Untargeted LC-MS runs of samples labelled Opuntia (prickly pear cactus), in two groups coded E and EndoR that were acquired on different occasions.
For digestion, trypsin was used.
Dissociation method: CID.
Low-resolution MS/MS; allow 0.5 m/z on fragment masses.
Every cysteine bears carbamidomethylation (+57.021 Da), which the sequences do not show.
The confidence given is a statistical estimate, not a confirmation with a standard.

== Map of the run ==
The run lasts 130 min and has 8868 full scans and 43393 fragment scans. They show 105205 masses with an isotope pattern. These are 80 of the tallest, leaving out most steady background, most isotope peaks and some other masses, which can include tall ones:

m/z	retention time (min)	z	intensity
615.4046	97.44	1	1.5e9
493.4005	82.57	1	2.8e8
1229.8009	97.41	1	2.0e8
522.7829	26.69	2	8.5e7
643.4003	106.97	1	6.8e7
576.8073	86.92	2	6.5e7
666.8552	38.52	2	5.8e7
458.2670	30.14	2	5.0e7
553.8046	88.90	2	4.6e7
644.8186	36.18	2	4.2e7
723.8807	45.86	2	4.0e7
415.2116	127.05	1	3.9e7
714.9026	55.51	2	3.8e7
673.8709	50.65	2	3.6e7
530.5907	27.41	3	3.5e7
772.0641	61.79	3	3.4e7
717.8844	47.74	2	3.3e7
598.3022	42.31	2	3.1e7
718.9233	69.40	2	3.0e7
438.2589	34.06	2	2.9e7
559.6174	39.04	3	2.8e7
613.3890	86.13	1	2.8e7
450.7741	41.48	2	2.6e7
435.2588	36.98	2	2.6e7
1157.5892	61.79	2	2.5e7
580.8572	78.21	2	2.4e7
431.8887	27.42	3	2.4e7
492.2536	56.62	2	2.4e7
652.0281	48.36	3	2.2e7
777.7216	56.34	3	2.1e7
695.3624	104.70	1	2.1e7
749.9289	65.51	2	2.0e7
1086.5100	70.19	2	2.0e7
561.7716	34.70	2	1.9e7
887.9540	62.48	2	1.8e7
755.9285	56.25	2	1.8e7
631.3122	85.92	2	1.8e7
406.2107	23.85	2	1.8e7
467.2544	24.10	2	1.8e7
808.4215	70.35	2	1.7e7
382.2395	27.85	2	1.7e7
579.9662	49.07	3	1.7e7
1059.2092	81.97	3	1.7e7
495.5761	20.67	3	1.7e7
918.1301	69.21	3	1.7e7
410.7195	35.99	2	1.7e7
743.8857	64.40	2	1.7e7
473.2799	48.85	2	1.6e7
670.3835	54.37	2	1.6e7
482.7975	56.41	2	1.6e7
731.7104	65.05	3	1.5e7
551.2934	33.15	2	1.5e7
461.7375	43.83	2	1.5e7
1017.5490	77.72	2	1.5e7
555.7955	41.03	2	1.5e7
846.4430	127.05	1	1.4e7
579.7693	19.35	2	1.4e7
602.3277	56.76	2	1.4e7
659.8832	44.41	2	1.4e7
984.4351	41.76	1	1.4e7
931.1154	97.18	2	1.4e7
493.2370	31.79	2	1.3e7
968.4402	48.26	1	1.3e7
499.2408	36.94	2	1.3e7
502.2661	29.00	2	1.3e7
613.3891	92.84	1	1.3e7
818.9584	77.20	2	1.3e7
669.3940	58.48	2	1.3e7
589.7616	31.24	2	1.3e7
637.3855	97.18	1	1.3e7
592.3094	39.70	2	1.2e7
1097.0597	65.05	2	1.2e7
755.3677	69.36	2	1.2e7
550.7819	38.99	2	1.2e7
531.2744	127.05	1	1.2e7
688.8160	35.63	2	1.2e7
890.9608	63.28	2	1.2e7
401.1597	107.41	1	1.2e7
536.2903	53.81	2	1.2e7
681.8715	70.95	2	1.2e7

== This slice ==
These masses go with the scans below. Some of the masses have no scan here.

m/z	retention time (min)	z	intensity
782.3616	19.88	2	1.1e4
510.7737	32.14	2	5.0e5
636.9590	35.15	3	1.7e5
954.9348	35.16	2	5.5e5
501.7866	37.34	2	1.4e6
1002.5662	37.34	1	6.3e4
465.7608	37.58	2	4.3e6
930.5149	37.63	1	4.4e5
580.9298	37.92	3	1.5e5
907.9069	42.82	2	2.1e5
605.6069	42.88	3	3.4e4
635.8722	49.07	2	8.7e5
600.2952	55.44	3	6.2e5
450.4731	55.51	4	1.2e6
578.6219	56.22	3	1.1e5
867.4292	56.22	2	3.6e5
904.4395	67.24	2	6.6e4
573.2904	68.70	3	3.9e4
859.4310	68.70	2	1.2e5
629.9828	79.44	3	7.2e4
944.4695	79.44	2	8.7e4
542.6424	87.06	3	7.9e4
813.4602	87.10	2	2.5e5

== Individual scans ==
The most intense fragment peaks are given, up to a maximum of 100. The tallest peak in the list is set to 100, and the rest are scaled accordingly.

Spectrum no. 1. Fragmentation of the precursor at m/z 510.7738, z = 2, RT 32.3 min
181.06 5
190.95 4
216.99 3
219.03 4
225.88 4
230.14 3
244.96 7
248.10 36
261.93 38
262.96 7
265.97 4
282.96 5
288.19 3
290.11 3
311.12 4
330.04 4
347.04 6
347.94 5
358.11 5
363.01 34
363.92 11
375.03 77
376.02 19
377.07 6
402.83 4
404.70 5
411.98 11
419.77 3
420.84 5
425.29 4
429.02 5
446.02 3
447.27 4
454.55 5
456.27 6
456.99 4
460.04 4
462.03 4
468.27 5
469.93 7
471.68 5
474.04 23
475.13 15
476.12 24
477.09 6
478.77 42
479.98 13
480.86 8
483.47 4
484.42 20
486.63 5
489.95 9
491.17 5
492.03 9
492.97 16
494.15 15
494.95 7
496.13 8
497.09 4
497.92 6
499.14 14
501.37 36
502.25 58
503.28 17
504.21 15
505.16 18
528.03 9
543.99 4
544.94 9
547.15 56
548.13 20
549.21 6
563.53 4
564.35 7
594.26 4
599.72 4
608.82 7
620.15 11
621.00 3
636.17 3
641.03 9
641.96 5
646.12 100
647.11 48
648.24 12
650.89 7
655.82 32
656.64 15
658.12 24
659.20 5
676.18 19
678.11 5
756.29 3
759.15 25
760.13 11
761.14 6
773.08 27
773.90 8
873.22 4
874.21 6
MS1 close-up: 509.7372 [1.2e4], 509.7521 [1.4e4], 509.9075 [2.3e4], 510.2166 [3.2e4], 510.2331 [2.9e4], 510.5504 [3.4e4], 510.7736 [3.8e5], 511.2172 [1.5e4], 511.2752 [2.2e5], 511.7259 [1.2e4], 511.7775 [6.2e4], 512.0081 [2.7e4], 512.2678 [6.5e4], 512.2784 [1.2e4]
Explained peaks:
y2	248.10
y3	363.01
y4	476.12
y5	547.15
y6	646.12
y7	759.15
b2	261.93
b3	375.03
b4	474.04
b6	658.12
b7	773.08
b8	874.21
b2-NH3	244.96
b5-NH3	528.03
a3	347.04
precursor-H2O^2	501.37
y3 iso1	363.92
b3 iso1	376.02
y4 iso1	477.09
y5 iso1	548.13
y6 iso1	647.11
b6 iso1	659.20
y7 iso1	760.13
b7 iso1	773.90
ID: M(+15.99)NIVAIDTK - 99%

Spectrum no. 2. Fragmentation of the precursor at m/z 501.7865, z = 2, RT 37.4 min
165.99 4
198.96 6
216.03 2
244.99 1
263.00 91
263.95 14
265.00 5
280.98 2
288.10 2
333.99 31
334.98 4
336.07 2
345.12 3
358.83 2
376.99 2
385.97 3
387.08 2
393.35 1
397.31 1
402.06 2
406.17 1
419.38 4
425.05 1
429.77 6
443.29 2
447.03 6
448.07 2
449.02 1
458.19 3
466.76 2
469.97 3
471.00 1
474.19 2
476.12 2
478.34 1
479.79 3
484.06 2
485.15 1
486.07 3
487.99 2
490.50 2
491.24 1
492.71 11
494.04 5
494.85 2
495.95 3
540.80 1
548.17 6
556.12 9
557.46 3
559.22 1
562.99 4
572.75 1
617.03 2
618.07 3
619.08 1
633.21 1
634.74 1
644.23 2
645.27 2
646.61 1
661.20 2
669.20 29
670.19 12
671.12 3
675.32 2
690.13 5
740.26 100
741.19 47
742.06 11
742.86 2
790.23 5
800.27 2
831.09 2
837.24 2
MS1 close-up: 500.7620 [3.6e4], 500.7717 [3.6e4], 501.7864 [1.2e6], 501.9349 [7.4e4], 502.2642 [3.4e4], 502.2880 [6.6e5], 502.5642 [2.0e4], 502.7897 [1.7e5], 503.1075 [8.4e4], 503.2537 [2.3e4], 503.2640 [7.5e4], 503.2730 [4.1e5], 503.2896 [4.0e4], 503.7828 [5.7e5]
Explained peaks:
y1	165.99
y2	263.00
y3	333.99
y4	447.03
y6	617.03
b4	385.97
b6	556.12
b7	669.20
b8	740.26
precursor-H2O^2	492.71
y4 iso1	448.07
b7 iso1	670.19
b8 iso1	741.19
ID: KGSIGIIAPM(+15.99) - 98%

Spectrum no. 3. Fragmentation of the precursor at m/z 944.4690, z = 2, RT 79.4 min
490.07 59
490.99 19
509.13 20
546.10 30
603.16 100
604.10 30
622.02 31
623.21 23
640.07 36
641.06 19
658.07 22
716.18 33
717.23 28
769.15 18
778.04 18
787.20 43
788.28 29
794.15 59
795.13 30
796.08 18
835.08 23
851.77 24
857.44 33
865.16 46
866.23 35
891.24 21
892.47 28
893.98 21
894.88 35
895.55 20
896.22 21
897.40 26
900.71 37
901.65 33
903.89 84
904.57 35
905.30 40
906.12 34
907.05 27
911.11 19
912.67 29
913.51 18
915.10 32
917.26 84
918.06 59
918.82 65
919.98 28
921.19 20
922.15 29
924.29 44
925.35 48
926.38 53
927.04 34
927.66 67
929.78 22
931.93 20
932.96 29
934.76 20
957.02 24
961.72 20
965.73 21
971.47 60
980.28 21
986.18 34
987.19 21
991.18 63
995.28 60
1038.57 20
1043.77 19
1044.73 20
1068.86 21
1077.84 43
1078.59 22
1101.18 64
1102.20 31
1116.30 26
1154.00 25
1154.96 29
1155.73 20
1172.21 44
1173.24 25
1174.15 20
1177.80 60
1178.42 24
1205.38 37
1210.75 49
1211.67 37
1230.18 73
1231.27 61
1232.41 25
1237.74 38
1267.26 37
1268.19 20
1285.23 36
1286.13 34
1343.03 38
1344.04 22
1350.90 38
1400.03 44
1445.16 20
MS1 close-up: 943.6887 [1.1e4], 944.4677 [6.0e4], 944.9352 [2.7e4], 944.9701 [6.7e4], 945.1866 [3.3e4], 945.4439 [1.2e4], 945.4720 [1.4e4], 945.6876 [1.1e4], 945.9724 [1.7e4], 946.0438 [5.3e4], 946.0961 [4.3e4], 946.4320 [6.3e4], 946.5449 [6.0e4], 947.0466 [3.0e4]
Explained peaks:
y4	490.07
y5	603.16
y6	716.18
y8	915.10
y9	986.18
y11	1230.18
b6	658.07
b11	1172.21
b12	1285.23
b6-H2O	640.07
b7-H2O or y7-H2O	769.15
y7 or b7	787.20
b10 or y10	1101.18
y4 iso1	490.99
y5 iso1	604.10
y9 iso1	987.19
b11 iso1	1173.24
y11 iso1	1231.27
b12 iso1	1286.13
ID: EENATIEDAQAIIDSIR - 99%

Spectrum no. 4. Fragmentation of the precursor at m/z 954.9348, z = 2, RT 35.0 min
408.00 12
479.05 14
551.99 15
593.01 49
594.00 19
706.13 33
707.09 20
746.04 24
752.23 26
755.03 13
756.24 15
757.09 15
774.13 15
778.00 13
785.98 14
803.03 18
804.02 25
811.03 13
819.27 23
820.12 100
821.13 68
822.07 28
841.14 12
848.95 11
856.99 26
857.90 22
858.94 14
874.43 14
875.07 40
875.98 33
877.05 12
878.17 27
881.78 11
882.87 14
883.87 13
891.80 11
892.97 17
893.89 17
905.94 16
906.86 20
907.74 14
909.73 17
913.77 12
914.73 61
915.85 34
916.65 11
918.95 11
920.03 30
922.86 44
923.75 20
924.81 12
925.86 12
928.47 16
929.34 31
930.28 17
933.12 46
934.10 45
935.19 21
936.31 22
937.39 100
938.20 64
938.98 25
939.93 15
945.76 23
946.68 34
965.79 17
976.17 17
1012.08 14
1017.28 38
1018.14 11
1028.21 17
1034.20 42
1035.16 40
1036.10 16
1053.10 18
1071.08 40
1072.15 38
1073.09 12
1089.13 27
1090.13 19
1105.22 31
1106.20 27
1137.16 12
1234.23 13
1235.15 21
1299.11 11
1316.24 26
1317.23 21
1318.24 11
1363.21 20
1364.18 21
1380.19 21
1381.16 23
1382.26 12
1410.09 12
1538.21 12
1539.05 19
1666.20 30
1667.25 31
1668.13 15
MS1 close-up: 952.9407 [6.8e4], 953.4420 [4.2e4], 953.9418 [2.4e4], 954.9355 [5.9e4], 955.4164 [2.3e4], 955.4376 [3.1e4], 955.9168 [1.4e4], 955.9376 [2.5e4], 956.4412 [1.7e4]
Explained peaks:
y3	408.00
y4	479.05
y5	593.01
y6	706.13
y7	820.12
y8	933.12
y9	1034.20
y10	1105.22
y11	1234.23
y16^2	882.87
b8	804.02
b9	875.07
b10	976.17
b11	1089.13
y9-NH3	1017.28
b8-H2O	785.98
b9-H2O	856.99
precursor-H2O^2	945.76
precursor-NH3^2	946.68
y5 iso1	594.00
y6 iso1	707.09
y7 iso1	821.13
y9-NH3 iso1	1018.14
b11 iso1	1090.13
y10 iso1	1106.20
ID: SGGQSEEEATLNLNAM(+15.99)NK - 99%

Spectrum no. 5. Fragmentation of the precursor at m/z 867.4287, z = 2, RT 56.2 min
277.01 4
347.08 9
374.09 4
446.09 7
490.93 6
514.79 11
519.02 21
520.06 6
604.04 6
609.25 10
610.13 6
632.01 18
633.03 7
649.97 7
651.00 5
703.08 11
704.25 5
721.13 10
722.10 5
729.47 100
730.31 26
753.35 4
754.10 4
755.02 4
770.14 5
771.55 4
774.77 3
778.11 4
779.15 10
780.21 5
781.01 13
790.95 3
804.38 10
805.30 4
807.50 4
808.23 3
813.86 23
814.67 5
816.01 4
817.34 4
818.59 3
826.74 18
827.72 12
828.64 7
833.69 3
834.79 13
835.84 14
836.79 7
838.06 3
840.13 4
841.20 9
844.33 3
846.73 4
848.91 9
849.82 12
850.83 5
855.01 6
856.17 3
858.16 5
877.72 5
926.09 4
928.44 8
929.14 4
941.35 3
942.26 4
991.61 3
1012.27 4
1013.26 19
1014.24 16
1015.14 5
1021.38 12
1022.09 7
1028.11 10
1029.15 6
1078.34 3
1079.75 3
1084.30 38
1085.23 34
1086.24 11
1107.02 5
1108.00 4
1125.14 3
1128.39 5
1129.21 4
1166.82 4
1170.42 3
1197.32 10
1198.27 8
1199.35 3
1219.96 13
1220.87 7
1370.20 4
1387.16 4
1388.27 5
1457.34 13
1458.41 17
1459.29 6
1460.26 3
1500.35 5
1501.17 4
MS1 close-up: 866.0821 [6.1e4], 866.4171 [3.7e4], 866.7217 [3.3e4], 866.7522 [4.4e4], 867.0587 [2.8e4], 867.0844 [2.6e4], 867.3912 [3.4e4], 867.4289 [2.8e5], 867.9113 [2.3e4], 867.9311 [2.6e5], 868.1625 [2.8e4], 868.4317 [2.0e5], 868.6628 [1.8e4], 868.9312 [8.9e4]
Explained peaks:
y3	347.08
y4	446.09
y5	609.25
y7	779.15
y9	1013.26
y10	1084.30
y11	1197.32
y13^2	729.47
b5	649.97
b6	721.13
b7	808.23
b9	1012.27
b4-H2O	519.02
b5-H2O	632.01
b6-H2O	703.08
b4-H2O iso1	520.06
y9 iso1	1014.24
y11 iso1	1198.27
ID: EM(+15.99)PYIASM(+15.99)GIYVISK - 99%

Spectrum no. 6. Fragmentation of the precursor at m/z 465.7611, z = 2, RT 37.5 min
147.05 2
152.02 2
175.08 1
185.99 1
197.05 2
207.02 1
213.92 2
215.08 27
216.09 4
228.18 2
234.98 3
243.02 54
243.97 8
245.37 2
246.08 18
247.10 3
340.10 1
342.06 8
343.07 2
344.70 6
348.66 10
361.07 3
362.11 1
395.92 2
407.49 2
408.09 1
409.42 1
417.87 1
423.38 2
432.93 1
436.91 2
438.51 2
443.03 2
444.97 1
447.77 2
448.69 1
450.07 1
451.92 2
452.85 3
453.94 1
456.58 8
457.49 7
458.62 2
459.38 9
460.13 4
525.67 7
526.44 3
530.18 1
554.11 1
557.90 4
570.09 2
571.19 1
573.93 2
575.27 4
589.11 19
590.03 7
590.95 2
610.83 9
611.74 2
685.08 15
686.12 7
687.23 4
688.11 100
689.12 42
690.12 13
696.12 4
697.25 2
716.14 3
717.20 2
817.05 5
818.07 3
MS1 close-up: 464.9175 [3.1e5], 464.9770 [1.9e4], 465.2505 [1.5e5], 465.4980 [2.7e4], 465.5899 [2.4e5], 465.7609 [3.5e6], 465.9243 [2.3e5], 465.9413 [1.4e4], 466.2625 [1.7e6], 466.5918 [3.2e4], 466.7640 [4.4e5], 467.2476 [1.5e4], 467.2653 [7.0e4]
Explained peaks:
y2	246.08
y3	361.07
y4	460.13
y5	589.11
y6	688.11
y6^2	344.70
b2	243.02
b3	342.06
b6	685.08
a2	215.08
precursor-H2O^2	456.58
y3 iso1	362.11
y5 iso1	590.03
b6 iso1	686.12
y6 iso1	689.12
ID: LEVEVDVK - 99%

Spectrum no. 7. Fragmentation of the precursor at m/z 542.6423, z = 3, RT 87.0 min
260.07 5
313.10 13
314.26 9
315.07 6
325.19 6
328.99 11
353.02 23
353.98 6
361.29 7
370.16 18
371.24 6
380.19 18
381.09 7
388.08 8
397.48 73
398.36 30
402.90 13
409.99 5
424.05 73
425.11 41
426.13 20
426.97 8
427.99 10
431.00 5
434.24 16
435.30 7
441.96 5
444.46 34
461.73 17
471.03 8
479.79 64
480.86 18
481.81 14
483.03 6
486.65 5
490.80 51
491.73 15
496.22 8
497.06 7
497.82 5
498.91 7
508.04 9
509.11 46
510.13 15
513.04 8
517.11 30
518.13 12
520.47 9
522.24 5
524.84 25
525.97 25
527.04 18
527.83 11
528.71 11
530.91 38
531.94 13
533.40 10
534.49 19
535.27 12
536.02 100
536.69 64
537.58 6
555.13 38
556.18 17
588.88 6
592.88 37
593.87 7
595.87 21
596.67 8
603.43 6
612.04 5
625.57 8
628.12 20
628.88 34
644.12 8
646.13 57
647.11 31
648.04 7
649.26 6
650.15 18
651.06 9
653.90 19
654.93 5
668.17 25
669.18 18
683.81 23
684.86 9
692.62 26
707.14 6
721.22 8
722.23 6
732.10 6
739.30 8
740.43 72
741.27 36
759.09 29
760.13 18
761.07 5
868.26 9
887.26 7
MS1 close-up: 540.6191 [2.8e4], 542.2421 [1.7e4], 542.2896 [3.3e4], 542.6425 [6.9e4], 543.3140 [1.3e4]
Explained peaks:
y2	260.07
y3	388.08
y4	517.11
y5	646.13
y6^2	380.19
y7	887.26
y7^2	444.46
y8^2	479.79
y9^2	536.02
y10^2	592.88
b4	441.96
b6	668.17
b7	739.30
b8^2	434.24
b9^2	490.80
b13^2	740.43
b3-H2O	353.02
b4-H2O	424.05
b7-H2O	721.22
b7^2 or y3-H2O	370.16
b5 or b10^2	555.13
y5-H2O or y11^2	628.12
y4 iso1	518.13
y5 iso1	647.11
ID: ELQAIIAQLEEQLK - 99%

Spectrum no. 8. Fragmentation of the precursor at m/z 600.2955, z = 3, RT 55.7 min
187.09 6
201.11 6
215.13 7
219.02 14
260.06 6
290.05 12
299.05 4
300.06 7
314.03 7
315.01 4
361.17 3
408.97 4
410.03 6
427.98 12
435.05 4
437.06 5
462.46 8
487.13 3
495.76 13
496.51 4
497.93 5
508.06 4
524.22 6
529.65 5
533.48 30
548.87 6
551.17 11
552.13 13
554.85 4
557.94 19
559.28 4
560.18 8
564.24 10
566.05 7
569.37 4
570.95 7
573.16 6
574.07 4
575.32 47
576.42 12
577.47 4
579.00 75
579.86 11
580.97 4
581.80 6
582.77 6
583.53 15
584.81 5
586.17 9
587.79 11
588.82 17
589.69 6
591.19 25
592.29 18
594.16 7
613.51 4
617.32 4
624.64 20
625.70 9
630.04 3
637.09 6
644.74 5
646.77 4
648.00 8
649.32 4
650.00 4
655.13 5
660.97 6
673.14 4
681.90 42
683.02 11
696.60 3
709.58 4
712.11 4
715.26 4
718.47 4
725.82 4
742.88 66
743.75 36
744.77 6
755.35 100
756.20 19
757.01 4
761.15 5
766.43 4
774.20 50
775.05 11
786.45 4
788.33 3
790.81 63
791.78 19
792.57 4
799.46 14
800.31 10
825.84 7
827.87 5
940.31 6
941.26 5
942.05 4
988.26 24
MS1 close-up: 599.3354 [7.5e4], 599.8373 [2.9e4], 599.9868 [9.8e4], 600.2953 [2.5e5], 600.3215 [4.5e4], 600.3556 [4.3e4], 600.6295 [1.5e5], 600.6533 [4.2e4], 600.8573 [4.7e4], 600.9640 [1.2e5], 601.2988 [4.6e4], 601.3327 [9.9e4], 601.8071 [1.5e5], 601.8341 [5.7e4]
Explained peaks:
y7^2	462.46
y9^2	575.32
y10^2	624.64
y11^2	681.90
y12^2	755.35
y13^2	790.81
b2	219.02
b3	290.05
b4	437.06
b5	551.17
ID: M(+15.99)AAFNVPEDIVHHFR - 98%

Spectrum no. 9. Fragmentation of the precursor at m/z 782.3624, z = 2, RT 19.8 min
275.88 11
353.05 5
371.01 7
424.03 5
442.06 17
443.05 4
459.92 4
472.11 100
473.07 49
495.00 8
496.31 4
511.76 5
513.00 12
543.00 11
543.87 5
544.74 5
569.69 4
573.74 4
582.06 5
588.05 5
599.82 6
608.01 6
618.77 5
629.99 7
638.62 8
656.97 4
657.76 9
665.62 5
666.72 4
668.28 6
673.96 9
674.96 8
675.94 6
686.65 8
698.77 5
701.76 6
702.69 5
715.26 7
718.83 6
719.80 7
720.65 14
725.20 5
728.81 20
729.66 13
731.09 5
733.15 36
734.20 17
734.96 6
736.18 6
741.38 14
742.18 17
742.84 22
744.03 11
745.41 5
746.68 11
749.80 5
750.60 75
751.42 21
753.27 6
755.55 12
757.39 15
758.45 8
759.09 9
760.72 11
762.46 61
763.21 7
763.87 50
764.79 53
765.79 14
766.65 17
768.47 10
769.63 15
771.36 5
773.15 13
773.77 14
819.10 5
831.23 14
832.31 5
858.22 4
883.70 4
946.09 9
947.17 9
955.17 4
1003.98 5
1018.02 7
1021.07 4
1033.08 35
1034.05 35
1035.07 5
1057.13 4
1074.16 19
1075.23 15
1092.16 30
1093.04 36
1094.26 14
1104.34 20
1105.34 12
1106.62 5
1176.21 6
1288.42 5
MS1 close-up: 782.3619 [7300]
Explained peaks:
y2	275.88
y4	472.11
y8	831.23
y11	1104.34
b8	733.15
b12	1092.16
b14	1288.42
b4-H2O	371.01
b5-H2O	442.06
b6-H2O	513.00
precursor-H2O^2	773.15
b8 iso1	734.20
y8 iso1	832.31
y11 iso1	1105.34
ID: ESTAAASDSSNAPVEK - 99%

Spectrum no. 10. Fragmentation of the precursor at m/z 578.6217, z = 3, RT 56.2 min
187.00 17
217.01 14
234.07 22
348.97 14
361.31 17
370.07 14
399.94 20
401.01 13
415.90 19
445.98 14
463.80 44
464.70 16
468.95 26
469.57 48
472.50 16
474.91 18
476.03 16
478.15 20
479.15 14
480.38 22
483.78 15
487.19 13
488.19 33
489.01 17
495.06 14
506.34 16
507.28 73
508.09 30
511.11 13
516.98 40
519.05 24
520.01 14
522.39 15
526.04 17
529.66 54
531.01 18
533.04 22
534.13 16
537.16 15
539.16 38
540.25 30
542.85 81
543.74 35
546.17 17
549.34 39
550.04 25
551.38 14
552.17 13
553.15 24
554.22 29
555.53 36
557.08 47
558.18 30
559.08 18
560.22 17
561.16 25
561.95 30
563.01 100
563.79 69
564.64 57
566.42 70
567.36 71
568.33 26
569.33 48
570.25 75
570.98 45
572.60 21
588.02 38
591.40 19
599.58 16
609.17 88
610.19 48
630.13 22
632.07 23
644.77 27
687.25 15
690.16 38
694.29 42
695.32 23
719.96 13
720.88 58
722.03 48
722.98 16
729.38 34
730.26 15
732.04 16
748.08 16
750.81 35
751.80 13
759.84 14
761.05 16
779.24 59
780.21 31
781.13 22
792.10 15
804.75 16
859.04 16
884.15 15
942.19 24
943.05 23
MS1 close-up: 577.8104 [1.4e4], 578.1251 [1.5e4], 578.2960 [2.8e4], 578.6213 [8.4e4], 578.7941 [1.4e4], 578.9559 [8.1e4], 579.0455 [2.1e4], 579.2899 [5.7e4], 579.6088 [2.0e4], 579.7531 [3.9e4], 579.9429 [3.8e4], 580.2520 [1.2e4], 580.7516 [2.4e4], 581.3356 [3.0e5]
The same neutral mass as scan 5, in a different charge state and at about the same time. The peaks in common include that scan's y4, y5, y7 and y13^2.
Explained peaks:
y2	234.07
y4	445.98
y5	609.17
y7	779.24
y8^2	463.80
y9^2	507.28
y10^2	542.85
y13^2	729.38
b8^2	478.15
b10^2	563.01
b11^2	644.77
b12^2	694.29
b13^2	750.81
precursor-H2O^3	572.60
y7 iso1	780.21
ID: EM(+15.99)PYIASM(+15.99)GIYVISK - 99%

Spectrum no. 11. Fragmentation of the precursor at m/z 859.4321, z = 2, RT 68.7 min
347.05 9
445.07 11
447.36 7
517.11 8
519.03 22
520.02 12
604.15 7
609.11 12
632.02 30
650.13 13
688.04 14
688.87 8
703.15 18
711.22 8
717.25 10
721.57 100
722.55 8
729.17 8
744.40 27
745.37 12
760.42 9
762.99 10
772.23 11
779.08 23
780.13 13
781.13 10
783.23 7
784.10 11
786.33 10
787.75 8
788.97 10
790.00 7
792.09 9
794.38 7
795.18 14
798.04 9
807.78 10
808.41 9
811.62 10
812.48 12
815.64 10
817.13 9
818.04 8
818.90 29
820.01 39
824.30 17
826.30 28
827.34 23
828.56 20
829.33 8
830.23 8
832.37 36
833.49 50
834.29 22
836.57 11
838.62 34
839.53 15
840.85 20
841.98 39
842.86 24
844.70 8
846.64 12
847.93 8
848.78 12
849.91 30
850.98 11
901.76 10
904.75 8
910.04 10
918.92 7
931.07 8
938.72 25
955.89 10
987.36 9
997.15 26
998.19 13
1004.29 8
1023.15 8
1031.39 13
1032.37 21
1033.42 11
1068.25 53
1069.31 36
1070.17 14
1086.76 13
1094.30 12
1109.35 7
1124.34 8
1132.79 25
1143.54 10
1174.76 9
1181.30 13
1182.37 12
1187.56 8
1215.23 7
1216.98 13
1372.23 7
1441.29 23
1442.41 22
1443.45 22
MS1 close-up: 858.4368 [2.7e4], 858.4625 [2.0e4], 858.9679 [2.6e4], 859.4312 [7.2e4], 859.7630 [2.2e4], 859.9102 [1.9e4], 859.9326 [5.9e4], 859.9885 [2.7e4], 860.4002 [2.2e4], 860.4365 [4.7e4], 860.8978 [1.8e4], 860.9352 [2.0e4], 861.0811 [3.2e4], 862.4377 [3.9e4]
Compared with scan 5, the neutral mass is about 15.99 Da lighter. Shared peaks include scan 5's b5, y3, y5 and y7. Shifted by that mass, divided by the ion's charge: that scan's y9 to 997.15, y10 to 1068.25, y11 to 1181.30, y13^2 to 721.57.
Explained peaks:
y3	347.05
y5	609.11
y7	779.08
y8	910.04
y9	997.15
y10	1068.25
y11	1181.30
y13	1441.29
y13^2	721.57
b5	650.13
b10	1109.35
b5-H2O	632.02
y7 iso1	780.13
y9 iso1	998.19
y10 iso1	1069.31
y11 iso1	1182.37
y13 iso1	1442.41
ID: EM(+15.99)PYIASMGIYVISK - 99%

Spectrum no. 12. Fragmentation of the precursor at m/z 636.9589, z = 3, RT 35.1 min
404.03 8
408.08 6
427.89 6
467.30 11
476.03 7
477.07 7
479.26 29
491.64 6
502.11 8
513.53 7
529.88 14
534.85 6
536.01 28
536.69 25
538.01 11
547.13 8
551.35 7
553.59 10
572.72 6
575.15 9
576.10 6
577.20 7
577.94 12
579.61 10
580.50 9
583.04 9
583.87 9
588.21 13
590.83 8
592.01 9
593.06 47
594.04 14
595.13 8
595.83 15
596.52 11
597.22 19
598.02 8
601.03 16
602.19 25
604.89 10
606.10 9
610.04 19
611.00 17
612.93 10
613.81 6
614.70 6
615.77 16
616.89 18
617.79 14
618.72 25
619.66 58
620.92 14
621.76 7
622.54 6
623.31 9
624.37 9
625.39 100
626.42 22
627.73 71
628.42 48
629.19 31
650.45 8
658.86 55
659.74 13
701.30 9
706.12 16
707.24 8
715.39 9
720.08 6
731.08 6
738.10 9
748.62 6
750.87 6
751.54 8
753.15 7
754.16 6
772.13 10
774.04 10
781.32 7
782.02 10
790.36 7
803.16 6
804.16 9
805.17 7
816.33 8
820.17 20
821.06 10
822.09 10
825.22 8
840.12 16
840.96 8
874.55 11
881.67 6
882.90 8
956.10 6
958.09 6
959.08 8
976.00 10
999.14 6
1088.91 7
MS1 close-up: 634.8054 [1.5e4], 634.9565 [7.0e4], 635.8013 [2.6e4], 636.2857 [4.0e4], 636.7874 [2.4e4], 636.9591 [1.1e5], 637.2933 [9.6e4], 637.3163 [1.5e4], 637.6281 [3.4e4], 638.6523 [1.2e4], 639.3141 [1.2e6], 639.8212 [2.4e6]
The same neutral mass as scan 4, in a different charge state and at about the same time. Recurring here: scan 4's b8, y3, y5, y6, y7 and y16^2.
Explained peaks:
y3	408.08
y5	593.06
y6	706.12
y7	820.17
y14^2	790.36
y16^2	882.90
b8	804.16
b12^2	602.19
b13^2	658.86
y5 iso1	594.04
y6 iso1	707.24
y7 iso1	821.06
ID: SGGQSEEEATLNLNAM(+15.99)NK - 90%

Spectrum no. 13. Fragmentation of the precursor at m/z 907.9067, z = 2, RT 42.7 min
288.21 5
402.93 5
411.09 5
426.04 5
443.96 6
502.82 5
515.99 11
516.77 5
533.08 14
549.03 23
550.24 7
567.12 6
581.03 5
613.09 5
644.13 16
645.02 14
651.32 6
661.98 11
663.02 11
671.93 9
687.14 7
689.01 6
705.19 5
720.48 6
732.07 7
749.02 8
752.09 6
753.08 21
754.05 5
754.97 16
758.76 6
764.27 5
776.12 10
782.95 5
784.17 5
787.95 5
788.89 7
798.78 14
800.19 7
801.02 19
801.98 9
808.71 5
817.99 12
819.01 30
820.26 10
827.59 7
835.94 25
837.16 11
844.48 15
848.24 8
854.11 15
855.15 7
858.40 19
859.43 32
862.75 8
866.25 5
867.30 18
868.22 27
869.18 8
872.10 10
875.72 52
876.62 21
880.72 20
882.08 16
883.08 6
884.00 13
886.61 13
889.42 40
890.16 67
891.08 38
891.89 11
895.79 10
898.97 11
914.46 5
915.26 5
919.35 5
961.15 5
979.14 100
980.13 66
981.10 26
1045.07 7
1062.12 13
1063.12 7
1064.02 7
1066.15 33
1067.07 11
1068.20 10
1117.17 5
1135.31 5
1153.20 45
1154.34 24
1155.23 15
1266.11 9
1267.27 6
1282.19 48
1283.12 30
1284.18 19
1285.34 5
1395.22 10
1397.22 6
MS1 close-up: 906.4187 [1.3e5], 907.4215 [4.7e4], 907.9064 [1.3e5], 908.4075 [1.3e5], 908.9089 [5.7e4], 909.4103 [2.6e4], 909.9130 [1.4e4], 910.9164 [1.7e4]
Explained peaks:
y4	549.03
y6	753.08
y7	882.08
y8	979.14
y9	1066.15
y10	1153.20
y11	1282.19
y12	1395.22
y13^2	754.97
y14^2	798.78
y15^2	872.10
b5	533.08
b6	661.98
b7	749.02
b8	835.94
b10	1062.12
b12	1266.11
y8-H2O	961.15
y10-H2O	1135.31
b4-NH3	402.93
b5-NH3	515.99
b7-NH3	732.07
b8-H2O	817.99
b8-NH3	819.01
b10-NH3	1045.07
y6 iso1	754.05
y7 iso1	883.08
y8 iso1	980.13
b10 iso1	1063.12
y9 iso1	1067.07
y10 iso1	1154.34
b12 iso1	1267.27
y11 iso1	1283.12
ID: AM(+15.99)SNIESSPEGFNM(+15.99)LR - 99%

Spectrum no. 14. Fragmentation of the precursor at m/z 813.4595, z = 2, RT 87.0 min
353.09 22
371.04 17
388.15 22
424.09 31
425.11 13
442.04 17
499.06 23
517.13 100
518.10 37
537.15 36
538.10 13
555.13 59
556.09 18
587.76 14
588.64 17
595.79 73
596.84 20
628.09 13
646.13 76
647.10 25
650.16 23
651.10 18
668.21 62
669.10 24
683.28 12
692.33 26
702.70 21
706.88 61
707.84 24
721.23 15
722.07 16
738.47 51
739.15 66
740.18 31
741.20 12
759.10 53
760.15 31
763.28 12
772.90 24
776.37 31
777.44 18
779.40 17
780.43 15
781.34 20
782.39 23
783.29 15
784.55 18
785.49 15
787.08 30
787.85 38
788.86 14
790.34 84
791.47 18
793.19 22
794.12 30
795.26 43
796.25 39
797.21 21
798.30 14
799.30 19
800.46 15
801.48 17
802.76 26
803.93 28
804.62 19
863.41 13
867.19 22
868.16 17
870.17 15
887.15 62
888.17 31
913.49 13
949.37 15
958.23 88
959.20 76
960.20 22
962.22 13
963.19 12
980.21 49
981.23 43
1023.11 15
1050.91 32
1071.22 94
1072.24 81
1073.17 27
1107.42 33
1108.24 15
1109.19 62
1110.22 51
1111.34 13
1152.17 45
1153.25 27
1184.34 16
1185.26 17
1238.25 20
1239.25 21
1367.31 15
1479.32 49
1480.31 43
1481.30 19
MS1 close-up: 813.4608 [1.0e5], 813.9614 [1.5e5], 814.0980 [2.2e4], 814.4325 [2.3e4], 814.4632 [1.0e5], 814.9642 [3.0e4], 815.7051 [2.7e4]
The same neutral mass as scan 7, at another charge and at about the same time. Recurring here: that scan's b4, b6, b7, y3, y4, y5 and y7.
Explained peaks:
y3	388.15
y4	517.13
y5	646.13
y6	759.10
y7	887.15
y8	958.23
y9	1071.22
y10	1184.34
y12^2	692.33
b4	442.04
b5	555.13
b6	668.21
b7	739.15
b8	867.19
b9	980.21
b10	1109.19
b11	1238.25
y4-H2O	499.06
y7-NH3	870.17
b6-H2O	650.16
b7-H2O	721.23
b7-NH3	722.07
b9-H2O	962.22
b3 or y3-NH3	371.04
y5-H2O or y11^2	628.09
y4 iso1	518.10
b5 iso1	556.09
y5 iso1	647.10
b6 iso1	669.10
b7 iso1	740.18
y6 iso1	760.15
y7 iso1	888.17
y9 iso1	1072.24
b10 iso1	1110.22
ID: ELQAIIAQLEEQLK - 99%

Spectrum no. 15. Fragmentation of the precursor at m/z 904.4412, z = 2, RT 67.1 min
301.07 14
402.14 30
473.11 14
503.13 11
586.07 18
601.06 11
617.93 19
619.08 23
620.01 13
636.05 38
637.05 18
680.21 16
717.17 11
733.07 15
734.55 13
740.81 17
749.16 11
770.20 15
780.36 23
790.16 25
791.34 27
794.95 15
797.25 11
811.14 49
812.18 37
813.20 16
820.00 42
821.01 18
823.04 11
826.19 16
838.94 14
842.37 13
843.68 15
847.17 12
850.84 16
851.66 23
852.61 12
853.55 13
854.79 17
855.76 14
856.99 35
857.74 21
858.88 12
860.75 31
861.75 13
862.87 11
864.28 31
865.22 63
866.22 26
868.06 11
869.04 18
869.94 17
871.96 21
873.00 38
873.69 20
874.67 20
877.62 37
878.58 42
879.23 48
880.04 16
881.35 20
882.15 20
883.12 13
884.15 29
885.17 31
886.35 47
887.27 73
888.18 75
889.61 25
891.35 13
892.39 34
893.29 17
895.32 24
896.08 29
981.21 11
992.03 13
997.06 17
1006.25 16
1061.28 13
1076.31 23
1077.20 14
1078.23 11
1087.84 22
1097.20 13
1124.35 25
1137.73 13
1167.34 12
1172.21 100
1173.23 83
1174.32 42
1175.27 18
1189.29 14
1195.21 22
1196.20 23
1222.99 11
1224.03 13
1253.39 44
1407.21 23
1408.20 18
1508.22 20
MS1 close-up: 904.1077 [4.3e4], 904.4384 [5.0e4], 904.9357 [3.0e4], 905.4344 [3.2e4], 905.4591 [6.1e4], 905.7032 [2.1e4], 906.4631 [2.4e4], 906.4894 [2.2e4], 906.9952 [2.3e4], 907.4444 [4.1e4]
Explained peaks:
y3	473.11
y4	586.07
y6	811.14
y9	1172.21
y12^2	780.36
b5	636.05
b6	733.07
b8	997.06
b5-H2O	617.93
b5-NH3	619.08
b9-H2O	1076.31
precursor-H2O^2	895.32
b5 iso1	637.05
y9 iso1	1173.23
ID: TFSNWPTYPQLYYK - 35%

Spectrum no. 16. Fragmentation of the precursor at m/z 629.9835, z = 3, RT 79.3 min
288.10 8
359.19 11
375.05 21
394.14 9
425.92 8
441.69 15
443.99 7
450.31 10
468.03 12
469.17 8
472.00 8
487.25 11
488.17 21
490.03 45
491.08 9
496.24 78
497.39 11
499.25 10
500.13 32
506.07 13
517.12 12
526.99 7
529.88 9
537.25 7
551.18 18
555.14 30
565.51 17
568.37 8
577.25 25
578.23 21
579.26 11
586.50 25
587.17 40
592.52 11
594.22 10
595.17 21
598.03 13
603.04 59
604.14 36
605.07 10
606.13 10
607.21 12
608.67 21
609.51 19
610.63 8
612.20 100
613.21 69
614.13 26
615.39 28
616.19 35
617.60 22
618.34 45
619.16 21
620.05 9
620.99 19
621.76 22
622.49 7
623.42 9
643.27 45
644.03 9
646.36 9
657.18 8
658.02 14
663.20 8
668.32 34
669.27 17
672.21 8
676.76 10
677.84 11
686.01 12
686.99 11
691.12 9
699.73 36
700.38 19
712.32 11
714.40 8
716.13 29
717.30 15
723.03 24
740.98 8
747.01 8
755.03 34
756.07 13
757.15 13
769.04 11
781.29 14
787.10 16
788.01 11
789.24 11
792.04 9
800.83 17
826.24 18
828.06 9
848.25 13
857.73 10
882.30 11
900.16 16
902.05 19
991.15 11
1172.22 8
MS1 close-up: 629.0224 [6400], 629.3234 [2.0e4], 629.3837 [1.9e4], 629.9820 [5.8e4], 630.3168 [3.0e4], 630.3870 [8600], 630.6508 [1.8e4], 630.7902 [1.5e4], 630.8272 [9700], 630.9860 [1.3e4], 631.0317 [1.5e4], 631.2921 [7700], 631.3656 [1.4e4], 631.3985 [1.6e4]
The same neutral mass as scan 3, in a different charge state and at about the same time. The peaks in common include that scan's b6, b11, y4, y5 and y6.
Explained peaks:
y2	288.10
y3	375.05
y4	490.03
y5	603.04
y6	716.13
y11^2	616.19
y12^2	672.21
b4	443.99
b6	658.02
b8	902.05
b9^2	487.25
b11	1172.22
b11^2	587.17
b12^2	643.27
b13^2	699.73
b15^2	800.83
b4-H2O	425.92
b5-H2O	526.99
y10^2 or b10^2	551.18
b7 or y7	787.10
y4 iso1	491.08
y6 iso1	717.30
ID: EENATIEDAQAIIDSIR - 99%

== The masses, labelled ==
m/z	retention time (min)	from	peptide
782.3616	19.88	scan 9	ESTAAASDSSNAPVEK
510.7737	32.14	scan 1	M(+15.99)NIVAIDTK
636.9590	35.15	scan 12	SGGQSEEEATLNLNAM(+15.99)NK
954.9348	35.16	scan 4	SGGQSEEEATLNLNAM(+15.99)NK
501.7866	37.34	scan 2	KGSIGIIAPM(+15.99)
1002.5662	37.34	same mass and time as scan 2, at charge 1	KGSIGIIAPM(+15.99)
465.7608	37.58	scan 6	LEVEVDVK
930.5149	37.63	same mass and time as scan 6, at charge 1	LEVEVDVK
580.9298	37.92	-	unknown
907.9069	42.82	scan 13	AM(+15.99)SNIESSPEGFNM(+15.99)LR
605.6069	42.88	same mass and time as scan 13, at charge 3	AM(+15.99)SNIESSPEGFNM(+15.99)LR
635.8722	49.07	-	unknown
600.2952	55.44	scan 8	M(+15.99)AAFNVPEDIVHHFR
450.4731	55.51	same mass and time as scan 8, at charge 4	M(+15.99)AAFNVPEDIVHHFR
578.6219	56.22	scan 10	EM(+15.99)PYIASM(+15.99)GIYVISK
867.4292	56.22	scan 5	EM(+15.99)PYIASM(+15.99)GIYVISK
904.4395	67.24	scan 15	TFSNWPTYPQLYYK (only a guess)
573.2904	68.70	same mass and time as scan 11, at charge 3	EM(+15.99)PYIASMGIYVISK
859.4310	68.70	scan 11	EM(+15.99)PYIASMGIYVISK
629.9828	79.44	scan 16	EENATIEDAQAIIDSIR
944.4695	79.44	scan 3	EENATIEDAQAIIDSIR
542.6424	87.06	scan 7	ELQAIIAQLEEQLK
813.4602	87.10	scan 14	ELQAIIAQLEEQLK